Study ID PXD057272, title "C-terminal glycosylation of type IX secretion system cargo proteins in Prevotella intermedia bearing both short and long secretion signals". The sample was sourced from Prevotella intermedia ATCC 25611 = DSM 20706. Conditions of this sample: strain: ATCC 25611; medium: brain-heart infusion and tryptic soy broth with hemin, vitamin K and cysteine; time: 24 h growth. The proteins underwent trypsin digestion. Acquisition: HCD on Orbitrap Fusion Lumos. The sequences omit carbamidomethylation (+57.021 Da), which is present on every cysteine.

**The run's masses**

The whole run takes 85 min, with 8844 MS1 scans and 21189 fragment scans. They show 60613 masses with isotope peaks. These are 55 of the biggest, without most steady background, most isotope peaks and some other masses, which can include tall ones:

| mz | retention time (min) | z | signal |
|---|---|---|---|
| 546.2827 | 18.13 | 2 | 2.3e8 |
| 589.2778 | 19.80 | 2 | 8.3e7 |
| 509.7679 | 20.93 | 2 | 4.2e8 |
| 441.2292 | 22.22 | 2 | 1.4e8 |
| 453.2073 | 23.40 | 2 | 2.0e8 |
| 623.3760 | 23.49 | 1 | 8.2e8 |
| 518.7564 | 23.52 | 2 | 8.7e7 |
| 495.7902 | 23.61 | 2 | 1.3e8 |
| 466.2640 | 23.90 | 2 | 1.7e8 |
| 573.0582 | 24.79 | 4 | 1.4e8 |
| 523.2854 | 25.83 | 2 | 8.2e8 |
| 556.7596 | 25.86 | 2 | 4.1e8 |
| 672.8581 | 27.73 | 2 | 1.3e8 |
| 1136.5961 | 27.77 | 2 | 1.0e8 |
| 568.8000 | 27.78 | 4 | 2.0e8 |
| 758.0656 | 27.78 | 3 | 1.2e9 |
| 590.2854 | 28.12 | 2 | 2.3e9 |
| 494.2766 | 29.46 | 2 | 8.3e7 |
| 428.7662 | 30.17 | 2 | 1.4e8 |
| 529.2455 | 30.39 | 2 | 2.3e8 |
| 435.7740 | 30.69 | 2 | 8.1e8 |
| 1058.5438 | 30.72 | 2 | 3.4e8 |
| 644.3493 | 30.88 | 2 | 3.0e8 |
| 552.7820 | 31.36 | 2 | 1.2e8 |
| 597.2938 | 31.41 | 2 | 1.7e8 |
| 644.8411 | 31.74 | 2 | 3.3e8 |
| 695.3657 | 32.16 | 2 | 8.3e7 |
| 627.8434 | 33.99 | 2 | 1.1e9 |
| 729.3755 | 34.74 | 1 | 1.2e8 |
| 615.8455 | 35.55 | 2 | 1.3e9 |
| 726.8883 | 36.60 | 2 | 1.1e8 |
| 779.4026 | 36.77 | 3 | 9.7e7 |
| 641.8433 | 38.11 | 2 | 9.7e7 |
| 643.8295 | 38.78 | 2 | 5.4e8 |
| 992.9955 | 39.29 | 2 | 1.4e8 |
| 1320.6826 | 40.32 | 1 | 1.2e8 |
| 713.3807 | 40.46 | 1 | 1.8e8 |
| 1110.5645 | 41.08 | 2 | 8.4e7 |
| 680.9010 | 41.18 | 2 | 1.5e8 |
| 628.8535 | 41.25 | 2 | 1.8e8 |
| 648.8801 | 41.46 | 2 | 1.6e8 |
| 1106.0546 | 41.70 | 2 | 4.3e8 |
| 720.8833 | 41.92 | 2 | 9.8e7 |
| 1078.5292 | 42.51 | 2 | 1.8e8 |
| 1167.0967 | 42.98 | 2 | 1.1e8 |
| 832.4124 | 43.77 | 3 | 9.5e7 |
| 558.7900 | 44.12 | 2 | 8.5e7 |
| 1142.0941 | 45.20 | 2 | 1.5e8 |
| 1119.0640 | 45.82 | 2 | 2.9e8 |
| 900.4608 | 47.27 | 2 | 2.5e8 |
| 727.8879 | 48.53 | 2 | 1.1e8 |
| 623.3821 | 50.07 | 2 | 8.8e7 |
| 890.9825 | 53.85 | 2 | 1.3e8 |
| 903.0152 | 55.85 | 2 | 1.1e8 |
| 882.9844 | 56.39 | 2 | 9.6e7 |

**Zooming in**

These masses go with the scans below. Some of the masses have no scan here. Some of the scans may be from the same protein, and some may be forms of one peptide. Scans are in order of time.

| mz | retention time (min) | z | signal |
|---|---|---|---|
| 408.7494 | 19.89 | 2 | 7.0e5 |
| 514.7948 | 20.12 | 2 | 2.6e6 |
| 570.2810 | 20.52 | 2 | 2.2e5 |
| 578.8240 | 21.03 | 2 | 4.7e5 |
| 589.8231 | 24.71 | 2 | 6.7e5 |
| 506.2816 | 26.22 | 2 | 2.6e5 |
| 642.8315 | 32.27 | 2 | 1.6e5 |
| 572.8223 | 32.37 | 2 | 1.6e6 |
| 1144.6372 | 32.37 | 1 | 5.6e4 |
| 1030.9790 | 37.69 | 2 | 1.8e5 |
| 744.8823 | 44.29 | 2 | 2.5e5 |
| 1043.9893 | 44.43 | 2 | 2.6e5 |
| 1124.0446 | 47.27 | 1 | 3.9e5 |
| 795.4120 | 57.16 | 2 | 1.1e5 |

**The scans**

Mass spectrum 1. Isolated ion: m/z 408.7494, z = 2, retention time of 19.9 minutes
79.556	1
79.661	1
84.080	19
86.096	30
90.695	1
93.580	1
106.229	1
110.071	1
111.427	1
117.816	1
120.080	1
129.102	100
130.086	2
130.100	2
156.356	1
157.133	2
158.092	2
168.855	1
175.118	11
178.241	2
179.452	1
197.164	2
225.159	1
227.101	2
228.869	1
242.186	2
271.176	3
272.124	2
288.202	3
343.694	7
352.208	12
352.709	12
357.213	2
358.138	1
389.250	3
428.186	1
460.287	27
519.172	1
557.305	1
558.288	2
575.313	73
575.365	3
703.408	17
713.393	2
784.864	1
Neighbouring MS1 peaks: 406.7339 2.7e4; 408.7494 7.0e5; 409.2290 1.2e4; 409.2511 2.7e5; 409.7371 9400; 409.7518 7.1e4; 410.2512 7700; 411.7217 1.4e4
Fragment annotation: 84.080 is immonium K-NH3; 86.096 is immonium L/I; 158.092 is y1-NH3+; 175.118 is y1+; 225.159 is b2-NH3+; 242.186 is b2+; 271.176 is y2-NH3+; 288.202 is y2+; 343.694 is y6-NH3++; 352.208 is y6++; 357.213 is b3+; 389.250 is y3+; 460.287 is y4+; 557.305 is y5-H2O+; 558.288 is y5-NH3+; 575.313 is y5+; 703.408 is y6+
Match: IKDATLR (confident, 99%)
Source protein: DNA mimic protein DMP19 C-terminal domain-containing protein (CTM58_13315, A0A2M8TPX7)

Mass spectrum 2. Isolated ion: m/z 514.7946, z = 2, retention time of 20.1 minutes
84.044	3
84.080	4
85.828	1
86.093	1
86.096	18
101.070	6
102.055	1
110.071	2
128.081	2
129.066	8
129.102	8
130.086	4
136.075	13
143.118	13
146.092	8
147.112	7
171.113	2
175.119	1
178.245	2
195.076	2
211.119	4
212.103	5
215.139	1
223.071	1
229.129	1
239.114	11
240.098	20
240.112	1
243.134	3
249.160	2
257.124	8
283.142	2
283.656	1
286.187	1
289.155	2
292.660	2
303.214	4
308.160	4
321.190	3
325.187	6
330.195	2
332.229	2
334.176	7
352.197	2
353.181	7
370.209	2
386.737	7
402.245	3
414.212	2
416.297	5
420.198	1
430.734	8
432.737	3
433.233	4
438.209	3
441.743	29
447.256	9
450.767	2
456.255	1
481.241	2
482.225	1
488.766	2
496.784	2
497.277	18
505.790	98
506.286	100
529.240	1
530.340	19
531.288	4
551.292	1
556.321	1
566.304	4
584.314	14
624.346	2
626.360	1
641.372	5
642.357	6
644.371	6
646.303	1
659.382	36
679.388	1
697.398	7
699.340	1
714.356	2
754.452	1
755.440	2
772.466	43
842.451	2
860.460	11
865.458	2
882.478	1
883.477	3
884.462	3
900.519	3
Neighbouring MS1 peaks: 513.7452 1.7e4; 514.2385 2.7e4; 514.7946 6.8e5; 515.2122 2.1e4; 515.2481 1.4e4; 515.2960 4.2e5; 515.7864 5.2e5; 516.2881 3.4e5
Fragment annotation: 84.044 is immonium E-H2O; 84.080 is immonium K-NH3; 86.096 is immonium L/I; 101.070 is a1+; 102.055 is immonium E; 129.102 is y1-H2O+; 130.086 is y1-NH3+; 147.112 is y1+; 215.139 is int. IE-CO; 229.129 is a2+; 239.114 is b2-H2O+; 240.098 is b2-NH3+; 243.134 is int. IE; 257.124 is b2+; 286.187 is y2-NH3+; 303.214 is y2+; 321.190 is y5-H2O++; 330.195 is y5++; 352.197 is b3-H2O+; 353.181 is b3-NH3+; 370.209 is b3+; 386.737 is y6++; 416.297 is y3+; 432.737 is b7-H2O++; 433.233 is b7-NH3++; 441.743 is b7++; 450.767 is y7++; 481.241 is b4-H2O+; 482.225 is b4-NH3+; 505.790 is precursor-H2O++; 506.286 is precursor-NH3++; 530.340 is y4+; 641.372 is y5-H2O+; 642.357 is y5-NH3+; 659.382 is y5+; 754.452 is y6-H2O+; 755.440 is y6-NH3+; 772.466 is y6+; 865.458 is b7-NH3+; 882.478 is b7+; 900.519 is y7+
Match: QQIENLRK (confident, 99%)
Source protein: DUF4835 domain-containing protein (CTM62_07430, A0A2D3L7M8)

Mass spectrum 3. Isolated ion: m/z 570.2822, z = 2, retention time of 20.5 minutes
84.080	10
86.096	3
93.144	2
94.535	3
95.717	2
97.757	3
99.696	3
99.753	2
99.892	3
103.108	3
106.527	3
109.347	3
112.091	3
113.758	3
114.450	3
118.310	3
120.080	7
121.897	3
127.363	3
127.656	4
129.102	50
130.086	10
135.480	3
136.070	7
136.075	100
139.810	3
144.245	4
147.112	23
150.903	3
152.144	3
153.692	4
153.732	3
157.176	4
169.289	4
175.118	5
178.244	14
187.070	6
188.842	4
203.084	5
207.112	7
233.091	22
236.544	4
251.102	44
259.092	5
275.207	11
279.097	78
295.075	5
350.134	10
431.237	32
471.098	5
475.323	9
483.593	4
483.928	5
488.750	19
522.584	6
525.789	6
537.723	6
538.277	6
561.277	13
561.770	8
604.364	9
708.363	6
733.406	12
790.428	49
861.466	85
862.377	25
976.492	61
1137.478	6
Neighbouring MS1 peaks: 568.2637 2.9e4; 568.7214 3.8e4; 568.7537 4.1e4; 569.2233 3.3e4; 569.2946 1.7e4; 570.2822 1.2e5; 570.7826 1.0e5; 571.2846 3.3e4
Fragment annotation: 84.080 is immonium K-NH3; 86.096 is immonium L/I; 129.102 is y1-H2O+; 130.086 is y1-NH3+; 136.075 is immonium Y; 147.112 is y1+; 187.070 is int. DA; 251.102 is a2+; 259.092 is int. EE; 275.207 is y2+; 279.097 is b2+; 350.134 is b3+; 431.237 is y8++; 475.323 is y4+; 488.750 is y9++; 561.277 is precursor-H2O++; 561.770 is precursor-NH3++; 604.364 is y5+; 733.406 is y6+; 790.428 is y7+; 861.466 is y8+; 976.492 is y9+
Match: YDAGEESIKK (confident, 99%)
Source protein: Secretion protein (CTM62_04170, A0A2D3L5Z5)

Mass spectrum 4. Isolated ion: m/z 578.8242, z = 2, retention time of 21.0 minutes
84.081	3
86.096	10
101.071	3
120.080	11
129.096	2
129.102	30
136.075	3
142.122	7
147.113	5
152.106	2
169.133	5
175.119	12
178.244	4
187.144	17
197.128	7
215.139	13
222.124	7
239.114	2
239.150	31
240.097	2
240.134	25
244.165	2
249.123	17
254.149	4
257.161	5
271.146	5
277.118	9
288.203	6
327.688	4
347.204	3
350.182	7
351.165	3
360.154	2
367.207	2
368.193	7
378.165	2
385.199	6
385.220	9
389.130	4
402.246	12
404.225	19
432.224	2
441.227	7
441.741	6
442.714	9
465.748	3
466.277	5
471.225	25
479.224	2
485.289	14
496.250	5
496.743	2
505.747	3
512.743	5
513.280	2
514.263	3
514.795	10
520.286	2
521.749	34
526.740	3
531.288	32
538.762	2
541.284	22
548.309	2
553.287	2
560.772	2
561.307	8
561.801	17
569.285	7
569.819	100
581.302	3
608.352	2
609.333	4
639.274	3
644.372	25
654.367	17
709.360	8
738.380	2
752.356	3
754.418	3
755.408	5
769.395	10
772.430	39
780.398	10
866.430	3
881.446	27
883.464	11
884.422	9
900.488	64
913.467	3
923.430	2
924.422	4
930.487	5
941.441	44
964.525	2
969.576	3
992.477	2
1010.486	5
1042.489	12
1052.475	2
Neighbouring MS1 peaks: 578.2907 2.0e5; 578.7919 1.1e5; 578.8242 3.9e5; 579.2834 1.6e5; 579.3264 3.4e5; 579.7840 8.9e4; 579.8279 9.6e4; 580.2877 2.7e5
Fragment annotation: 84.081 is immonium K-NH3; 86.096 is immonium L/I; 101.071 is a1+; 175.119 is y1+; 239.150 is b2-H2O+; 240.134 is b2-NH3+; 257.161 is b2+; 288.203 is y2+; 367.207 is b3-H2O+; 368.193 is b3-NH3+; 385.220 is b3+; 402.246 is y3+; 441.741 is y7-H2O++; 496.250 is b4-NH3+; 513.280 is b4+; 514.263 is y4-NH3+; 514.795 is y8++; 531.288 is y4+; 569.819 is precursor-H2O++; 608.352 is b5-H2O+; 609.333 is b5-NH3+; 644.372 is y5+; 738.380 is b6-NH3+; 754.418 is y6-H2O+; 755.408 is b6+; 772.430 is y6+; 883.464 is y7-NH3+; 900.488 is y7+; 964.525 is b8-H2O+
Match: QKQQIENLR (confident, 99%)
Source protein: DUF4835 domain-containing protein (CTM62_07430, A0A2D3L7M8)

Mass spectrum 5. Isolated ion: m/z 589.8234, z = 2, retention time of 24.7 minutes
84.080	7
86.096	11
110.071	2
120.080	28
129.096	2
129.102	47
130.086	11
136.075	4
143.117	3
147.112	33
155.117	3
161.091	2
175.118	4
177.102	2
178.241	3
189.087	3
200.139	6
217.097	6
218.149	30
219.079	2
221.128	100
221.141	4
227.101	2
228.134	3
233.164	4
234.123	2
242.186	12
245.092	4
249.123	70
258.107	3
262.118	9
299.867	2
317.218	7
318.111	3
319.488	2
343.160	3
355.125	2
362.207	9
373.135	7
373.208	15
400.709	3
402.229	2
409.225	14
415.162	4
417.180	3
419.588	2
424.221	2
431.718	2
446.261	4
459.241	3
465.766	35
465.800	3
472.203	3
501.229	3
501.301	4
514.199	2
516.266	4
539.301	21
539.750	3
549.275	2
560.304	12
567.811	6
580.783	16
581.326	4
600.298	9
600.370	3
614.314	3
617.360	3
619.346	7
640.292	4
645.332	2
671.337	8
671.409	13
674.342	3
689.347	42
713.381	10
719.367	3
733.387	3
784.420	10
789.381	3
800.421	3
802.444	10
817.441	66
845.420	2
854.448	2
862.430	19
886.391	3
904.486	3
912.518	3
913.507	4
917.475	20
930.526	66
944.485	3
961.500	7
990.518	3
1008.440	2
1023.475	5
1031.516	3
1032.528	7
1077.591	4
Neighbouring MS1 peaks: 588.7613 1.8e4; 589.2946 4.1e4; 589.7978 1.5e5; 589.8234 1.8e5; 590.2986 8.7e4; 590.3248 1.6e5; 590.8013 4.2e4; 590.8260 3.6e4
Fragment annotation: 84.080 is immonium K-NH3; 86.096 is immonium L/I; 120.080 is immonium F; 129.102 is y1-H2O+; 130.086 is y1-NH3+; 147.112 is y1+; 200.139 is y2-H2O+; 218.149 is y2+; 221.128 is a2+; 242.186 is int. LK; 249.123 is b2+; 317.218 is y3+; 343.160 is int. NEV; 355.125 is int. ENE-H2O; 362.207 is b3+; 373.135 is int. ENE; 400.709 is y7-NH3++; 409.225 is y7++; 431.718 is b7++; 446.261 is y4+; 465.766 is y8++; 472.203 is int. ENEV; 501.229 is int. KENE; 539.301 is y9++; 560.304 is y5+; 619.346 is b5+; 671.337 is y6-H2O+; 689.347 is y6+; 733.387 is b6+; 800.421 is y7-NH3+; 817.441 is y7+; 862.430 is b7+; 912.518 is y8-H2O+; 913.507 is y8-NH3+; 930.526 is y8+; 961.500 is b8+; 1032.528 is b9+; 1077.591 is y9+
Match: TFLKENEVAK (confident, 99%)
Source protein: DUF4835 domain-containing protein (CTM62_07430, A0A2D3L7M8)

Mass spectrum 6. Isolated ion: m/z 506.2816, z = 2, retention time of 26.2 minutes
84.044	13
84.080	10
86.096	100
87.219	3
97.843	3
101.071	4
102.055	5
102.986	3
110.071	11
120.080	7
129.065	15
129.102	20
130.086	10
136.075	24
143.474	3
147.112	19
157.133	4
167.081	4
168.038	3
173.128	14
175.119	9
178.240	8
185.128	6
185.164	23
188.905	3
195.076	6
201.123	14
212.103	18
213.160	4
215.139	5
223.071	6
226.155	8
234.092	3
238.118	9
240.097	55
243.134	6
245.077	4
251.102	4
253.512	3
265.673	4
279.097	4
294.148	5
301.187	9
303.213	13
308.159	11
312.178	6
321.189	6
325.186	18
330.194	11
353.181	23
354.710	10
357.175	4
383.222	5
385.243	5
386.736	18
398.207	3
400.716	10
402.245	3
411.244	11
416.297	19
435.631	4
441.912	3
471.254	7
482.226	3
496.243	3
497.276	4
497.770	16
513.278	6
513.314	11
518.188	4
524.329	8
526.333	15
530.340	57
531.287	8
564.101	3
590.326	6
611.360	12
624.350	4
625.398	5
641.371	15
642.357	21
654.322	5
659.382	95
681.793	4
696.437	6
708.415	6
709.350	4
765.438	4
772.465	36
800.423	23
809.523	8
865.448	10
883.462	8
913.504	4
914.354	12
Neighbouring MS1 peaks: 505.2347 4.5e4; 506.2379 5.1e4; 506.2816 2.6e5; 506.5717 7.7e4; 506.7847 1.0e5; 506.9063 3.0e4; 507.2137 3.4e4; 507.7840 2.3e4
Compared with scan 2, the neutral mass is about 17.03 Da lighter. Recurring here: scan 2's y1+, y2+, y3+, y4+, y5+, y5++, y6+ and y6++. Shifted by that mass: that scan's b2+ to 240.097, b3+ to 353.181, b7+ to 865.448.
Fragment annotation: 84.044 is a1+; 84.080 is immonium K-NH3; 86.096 is immonium L/I; 101.071 is immonium Q; 102.055 is immonium E; 129.102 is y1-H2O+; 130.086 is y1-NH3+; 147.112 is y1+; 212.103 is a2+; 215.139 is int. IE-CO; 223.071 is b2-NH3+; 240.097 is b2+; 243.134 is int. IE; 265.673 is y4++; 303.213 is y2+; 321.189 is y5-H2O++; 325.186 is a3+; 330.194 is y5++; 353.181 is b3+; 357.175 is int. IEN; 386.736 is y6++; 416.297 is y3+; 482.226 is b4+; 497.276 is precursor-H2O++; 497.770 is precursor-NH3++; 513.278 is int. ENLR; 513.314 is y4-NH3+; 530.340 is y4+; 641.371 is y5-H2O+; 642.357 is y5-NH3+; 659.382 is y5+; 709.350 is b6+; 772.465 is y6+; 865.448 is b7+
Match: (-17.03)-QQIENLRK (confident, 99%)
Source protein: DUF4835 domain-containing protein (CTM62_07430, A0A2D3L7M8)

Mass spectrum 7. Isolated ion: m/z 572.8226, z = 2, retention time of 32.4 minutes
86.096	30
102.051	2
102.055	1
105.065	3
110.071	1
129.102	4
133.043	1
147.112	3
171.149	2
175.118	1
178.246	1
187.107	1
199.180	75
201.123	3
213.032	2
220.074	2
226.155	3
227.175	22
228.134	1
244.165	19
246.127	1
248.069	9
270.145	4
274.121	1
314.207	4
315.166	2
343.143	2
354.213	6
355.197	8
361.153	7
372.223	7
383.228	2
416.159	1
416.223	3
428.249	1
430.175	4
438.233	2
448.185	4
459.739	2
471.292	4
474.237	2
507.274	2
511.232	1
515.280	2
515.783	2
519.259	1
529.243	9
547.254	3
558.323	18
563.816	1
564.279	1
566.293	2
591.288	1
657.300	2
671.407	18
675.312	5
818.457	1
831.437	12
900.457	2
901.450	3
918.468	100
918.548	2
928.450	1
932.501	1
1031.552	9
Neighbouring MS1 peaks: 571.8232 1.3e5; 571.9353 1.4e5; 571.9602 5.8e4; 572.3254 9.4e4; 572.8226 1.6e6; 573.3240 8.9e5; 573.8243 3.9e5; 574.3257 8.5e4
Fragment annotation: 86.096 is immonium L/I; 129.102 is y1-H2O+; 133.043 is immonium C(cam); 147.112 is y1+; 187.107 is int. SV; 199.180 is a2+; 201.123 is int. IS; 220.074 is int. SC-CO; 226.155 is y2-H2O+; 227.175 is b2+; 228.134 is int. VQ; 244.165 is y2+; 246.127 is int. CL-CO; 248.069 is int. SC; 274.121 is int. CL; 314.207 is b3+; 315.166 is int. SVQ; 343.143 is int. ISC-H2O; 354.213 is y3-H2O+; 355.197 is y3-NH3+; 361.153 is int. ISC; 372.223 is y3+; 416.223 is y7++; 428.249 is int. LSVQ; 448.185 is int. SCLS; 459.739 is y8++; 471.292 is y4+; 474.237 is b4+; 507.274 is y9-H2O++; 558.323 is y5+; 563.816 is precursor-H2O++; 671.407 is y6+; 831.437 is y7+; 900.457 is y8-H2O+; 901.450 is y8-NH3+; 918.468 is y8+; 1031.552 is y9+
Match: IISCLSVQPK (confident, 99%)
Source protein: DUF4835 domain-containing protein (CTM62_07430, A0A2D3L7M8)

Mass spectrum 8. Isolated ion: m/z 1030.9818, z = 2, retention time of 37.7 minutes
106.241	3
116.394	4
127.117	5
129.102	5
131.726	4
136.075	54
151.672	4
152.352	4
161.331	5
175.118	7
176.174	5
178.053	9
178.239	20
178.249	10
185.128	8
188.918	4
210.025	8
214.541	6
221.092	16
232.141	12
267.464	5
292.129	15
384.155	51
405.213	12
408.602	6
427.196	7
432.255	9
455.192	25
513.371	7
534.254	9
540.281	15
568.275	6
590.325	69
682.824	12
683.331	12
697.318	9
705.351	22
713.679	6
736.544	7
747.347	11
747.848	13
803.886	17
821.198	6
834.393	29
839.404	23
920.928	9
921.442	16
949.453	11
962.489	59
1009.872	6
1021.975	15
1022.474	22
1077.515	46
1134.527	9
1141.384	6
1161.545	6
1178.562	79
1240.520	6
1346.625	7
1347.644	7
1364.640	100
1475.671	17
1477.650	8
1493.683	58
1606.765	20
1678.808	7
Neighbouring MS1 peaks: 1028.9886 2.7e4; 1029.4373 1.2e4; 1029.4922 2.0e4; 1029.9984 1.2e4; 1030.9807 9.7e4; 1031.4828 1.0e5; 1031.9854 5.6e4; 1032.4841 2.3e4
Fragment annotation: 136.075 is immonium Y; 175.118 is y1+; 185.128 is int. AL; 221.092 is b2+; 232.141 is y2+; 292.129 is int. GYA; 384.155 is b3+; 405.213 is int. GYAL; 427.196 is a4+; 432.255 is y4+; 455.192 is b4+; 540.281 is a5+; 568.275 is b5+; 590.325 is y6+; 682.824 is y12++; 683.331 is y12++ isotope; 697.318 is b6+; 705.351 is y7+; 747.347 is y13++; 747.848 is y13++ isotope; 803.886 is y14++; 834.393 is y8+; 839.404 is y15++; 949.453 is y17++; 962.489 is y9+; 1021.975 is precursor-H2O++; 1022.474 is precursor-NH3++; 1077.515 is y10+; 1161.545 is y11-NH3+; 1178.562 is y11+; 1346.625 is y12-H2O+; 1364.640 is y12+; 1475.671 is y13-H2O+; 1493.683 is y13+; 1606.765 is y14+
Match: YGYALEWTDKEDGTTVGR (confident, 99%)
Source protein: DUF4835 domain-containing protein (CTM62_07430, A0A2D3L7M8)

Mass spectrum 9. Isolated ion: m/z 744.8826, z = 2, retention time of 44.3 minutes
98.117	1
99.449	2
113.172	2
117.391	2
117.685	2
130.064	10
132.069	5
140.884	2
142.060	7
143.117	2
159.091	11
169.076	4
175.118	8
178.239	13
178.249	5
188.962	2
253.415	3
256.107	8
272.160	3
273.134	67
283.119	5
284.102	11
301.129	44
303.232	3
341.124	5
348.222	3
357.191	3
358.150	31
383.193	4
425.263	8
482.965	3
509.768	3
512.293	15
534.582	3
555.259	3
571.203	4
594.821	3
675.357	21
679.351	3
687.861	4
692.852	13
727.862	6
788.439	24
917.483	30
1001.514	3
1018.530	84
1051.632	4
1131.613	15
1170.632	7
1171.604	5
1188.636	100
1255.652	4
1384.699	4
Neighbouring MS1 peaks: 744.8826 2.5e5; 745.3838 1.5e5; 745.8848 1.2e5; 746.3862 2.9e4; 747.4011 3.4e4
Fragment annotation: 159.091 is immonium W; 175.118 is y1+; 272.160 is int. GLT; 273.134 is a2+; 283.119 is b2-H2O+; 284.102 is b2-NH3+; 301.129 is b2+; 341.124 is b3-NH3+; 357.191 is int. WGL; 358.150 is b3+; 425.263 is y3+; 509.768 is y8++; 512.293 is y4+; 555.259 is b5-NH3+; 594.821 is y10++; 675.357 is y5+; 679.351 is y11-NH3++; 687.861 is y11++; 788.439 is y6+; 917.483 is y7+; 1018.530 is y8+; 1131.613 is y9+; 1170.632 is y10-H2O+; 1171.604 is y10-NH3+; 1188.636 is y10+
Match: NWGLTELYSHLR (confident, 99%)
Source protein: DNA mimic protein DMP19 C-terminal domain-containing protein (CTM58_13315, A0A2M8TPX7)

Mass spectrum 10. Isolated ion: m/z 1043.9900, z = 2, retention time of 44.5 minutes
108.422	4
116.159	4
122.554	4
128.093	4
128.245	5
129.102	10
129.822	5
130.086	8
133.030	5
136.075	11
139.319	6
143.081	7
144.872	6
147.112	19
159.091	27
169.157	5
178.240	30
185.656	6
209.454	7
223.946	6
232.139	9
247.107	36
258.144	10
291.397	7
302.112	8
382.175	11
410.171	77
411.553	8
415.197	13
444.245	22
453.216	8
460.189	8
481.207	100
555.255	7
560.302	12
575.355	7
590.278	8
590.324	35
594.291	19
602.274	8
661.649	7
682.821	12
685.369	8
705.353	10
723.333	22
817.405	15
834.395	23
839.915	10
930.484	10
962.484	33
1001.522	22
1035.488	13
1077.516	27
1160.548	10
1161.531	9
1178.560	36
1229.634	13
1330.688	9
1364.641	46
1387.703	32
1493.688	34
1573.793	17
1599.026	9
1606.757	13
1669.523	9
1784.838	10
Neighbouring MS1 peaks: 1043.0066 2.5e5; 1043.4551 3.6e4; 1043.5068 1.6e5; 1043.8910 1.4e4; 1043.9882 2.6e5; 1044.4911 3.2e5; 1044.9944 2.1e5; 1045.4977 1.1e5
Compared with scan 8, this peptide measures about 26.02 Da heavier. Shared peaks include that scan's y8+, y9+, y10+, y11+, y12+, y12++, y13+ and y14+. Moved by the same mass: that scan's b2+ to 247.107, b3+ to 410.171, b4+ to 481.207, b5+ to 594.291, b6+ to 723.333.
Fragment annotation: 136.075 is immonium Y; 159.091 is immonium W; 232.139 is y2+; 247.107 is b2+; 258.144 is int. KE; 382.175 is a3+; 410.171 is b3+; 453.216 is a4+; 481.207 is b4+; 590.324 is y6+; 594.291 is b5+; 682.821 is y12++; 705.353 is y7+; 723.333 is b6+; 834.395 is y8+; 962.484 is y9+; 1077.516 is y10+; 1160.548 is y11-H2O+; 1161.531 is y11-NH3+; 1178.560 is y11+; 1364.641 is y12+; 1493.688 is y13+; 1606.757 is y14+
Match: (+26.02)-YGYALEWTDKEDGTTVGR (fairly confident, 90%)
Source protein: DUF4835 domain-containing protein (CTM62_07430, A0A2D3L7M8)

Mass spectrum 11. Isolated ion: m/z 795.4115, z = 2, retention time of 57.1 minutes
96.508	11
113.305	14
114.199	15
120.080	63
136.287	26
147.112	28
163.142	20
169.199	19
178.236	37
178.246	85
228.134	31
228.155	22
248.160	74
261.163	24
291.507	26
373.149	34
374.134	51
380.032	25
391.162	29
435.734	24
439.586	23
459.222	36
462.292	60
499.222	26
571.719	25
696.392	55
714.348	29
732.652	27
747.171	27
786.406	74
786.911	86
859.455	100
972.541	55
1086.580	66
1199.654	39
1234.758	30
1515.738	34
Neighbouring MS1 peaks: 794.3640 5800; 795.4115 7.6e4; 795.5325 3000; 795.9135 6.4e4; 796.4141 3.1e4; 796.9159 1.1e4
Fragment annotation: 120.080 is immonium F; 147.112 is y1+; 228.134 is int. LN; 248.160 is y2+; 373.149 is b3-H2O+; 374.134 is b3-NH3+; 391.162 is b3+; 462.292 is y4+; 696.392 is y6+; 714.348 is b6-NH3+; 786.406 is precursor-H2O++; 786.911 is precursor-H2O++ isotope; 859.455 is y7+; 972.541 is y8+; 1086.580 is y9+
Match: QDFLNIYSFTLTK (confident, 99%)
Source protein: a variant or close relative of DUF4835 domain-containing protein (CTM62_07430, A0A2D3L7M8)

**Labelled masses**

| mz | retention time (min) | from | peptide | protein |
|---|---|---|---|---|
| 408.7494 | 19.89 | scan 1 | IKDATLR | DNA mimic protein DMP19 C-terminal domain-containing protein (A0A2M8TPX7) |
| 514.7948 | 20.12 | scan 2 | QQIENLRK | DUF4835 domain-containing protein (A0A2D3L7M8) |
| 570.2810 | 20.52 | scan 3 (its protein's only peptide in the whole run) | YDAGEESIKK | Secretion protein (A0A2D3L5Z5) (rests on one peptide) |
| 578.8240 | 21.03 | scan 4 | QKQQIENLR | DUF4835 domain-containing protein (A0A2D3L7M8) |
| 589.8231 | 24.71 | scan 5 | TFLKENEVAK | DUF4835 domain-containing protein (A0A2D3L7M8) |
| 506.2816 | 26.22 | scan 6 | (-17.03)-QQIENLRK | DUF4835 domain-containing protein (A0A2D3L7M8) |
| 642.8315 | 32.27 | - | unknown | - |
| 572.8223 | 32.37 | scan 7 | IISCLSVQPK | DUF4835 domain-containing protein (A0A2D3L7M8) |
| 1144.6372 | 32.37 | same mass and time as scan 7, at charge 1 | IISCLSVQPK | DUF4835 domain-containing protein (A0A2D3L7M8) |
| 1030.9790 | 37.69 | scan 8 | YGYALEWTDKEDGTTVGR | DUF4835 domain-containing protein (A0A2D3L7M8) |
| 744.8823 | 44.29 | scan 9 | NWGLTELYSHLR | DNA mimic protein DMP19 C-terminal domain-containing protein (A0A2M8TPX7) |
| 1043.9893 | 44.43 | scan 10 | (+26.02)-YGYALEWTDKEDGTTVGR | DUF4835 domain-containing protein (A0A2D3L7M8) |
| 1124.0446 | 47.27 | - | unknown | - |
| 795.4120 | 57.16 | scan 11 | QDFLNIYSFTLTK | a variant or close relative of DUF4835 domain-containing protein (A0A2D3L7M8) |

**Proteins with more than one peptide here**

- Scans 1 and 9: 2 peptides of DNA mimic protein DMP19 C-terminal domain-containing protein (CTM58_13315, A0A2M8TPX7). These scans cover residues 6-12 and 91-102 of its 169 residues.
- Scans 2, 4, 5, 6, 7, 8, 10 and 11: 6 peptides of DUF4835 domain-containing protein (CTM62_07430, A0A2D3L7M8) or of its close relatives.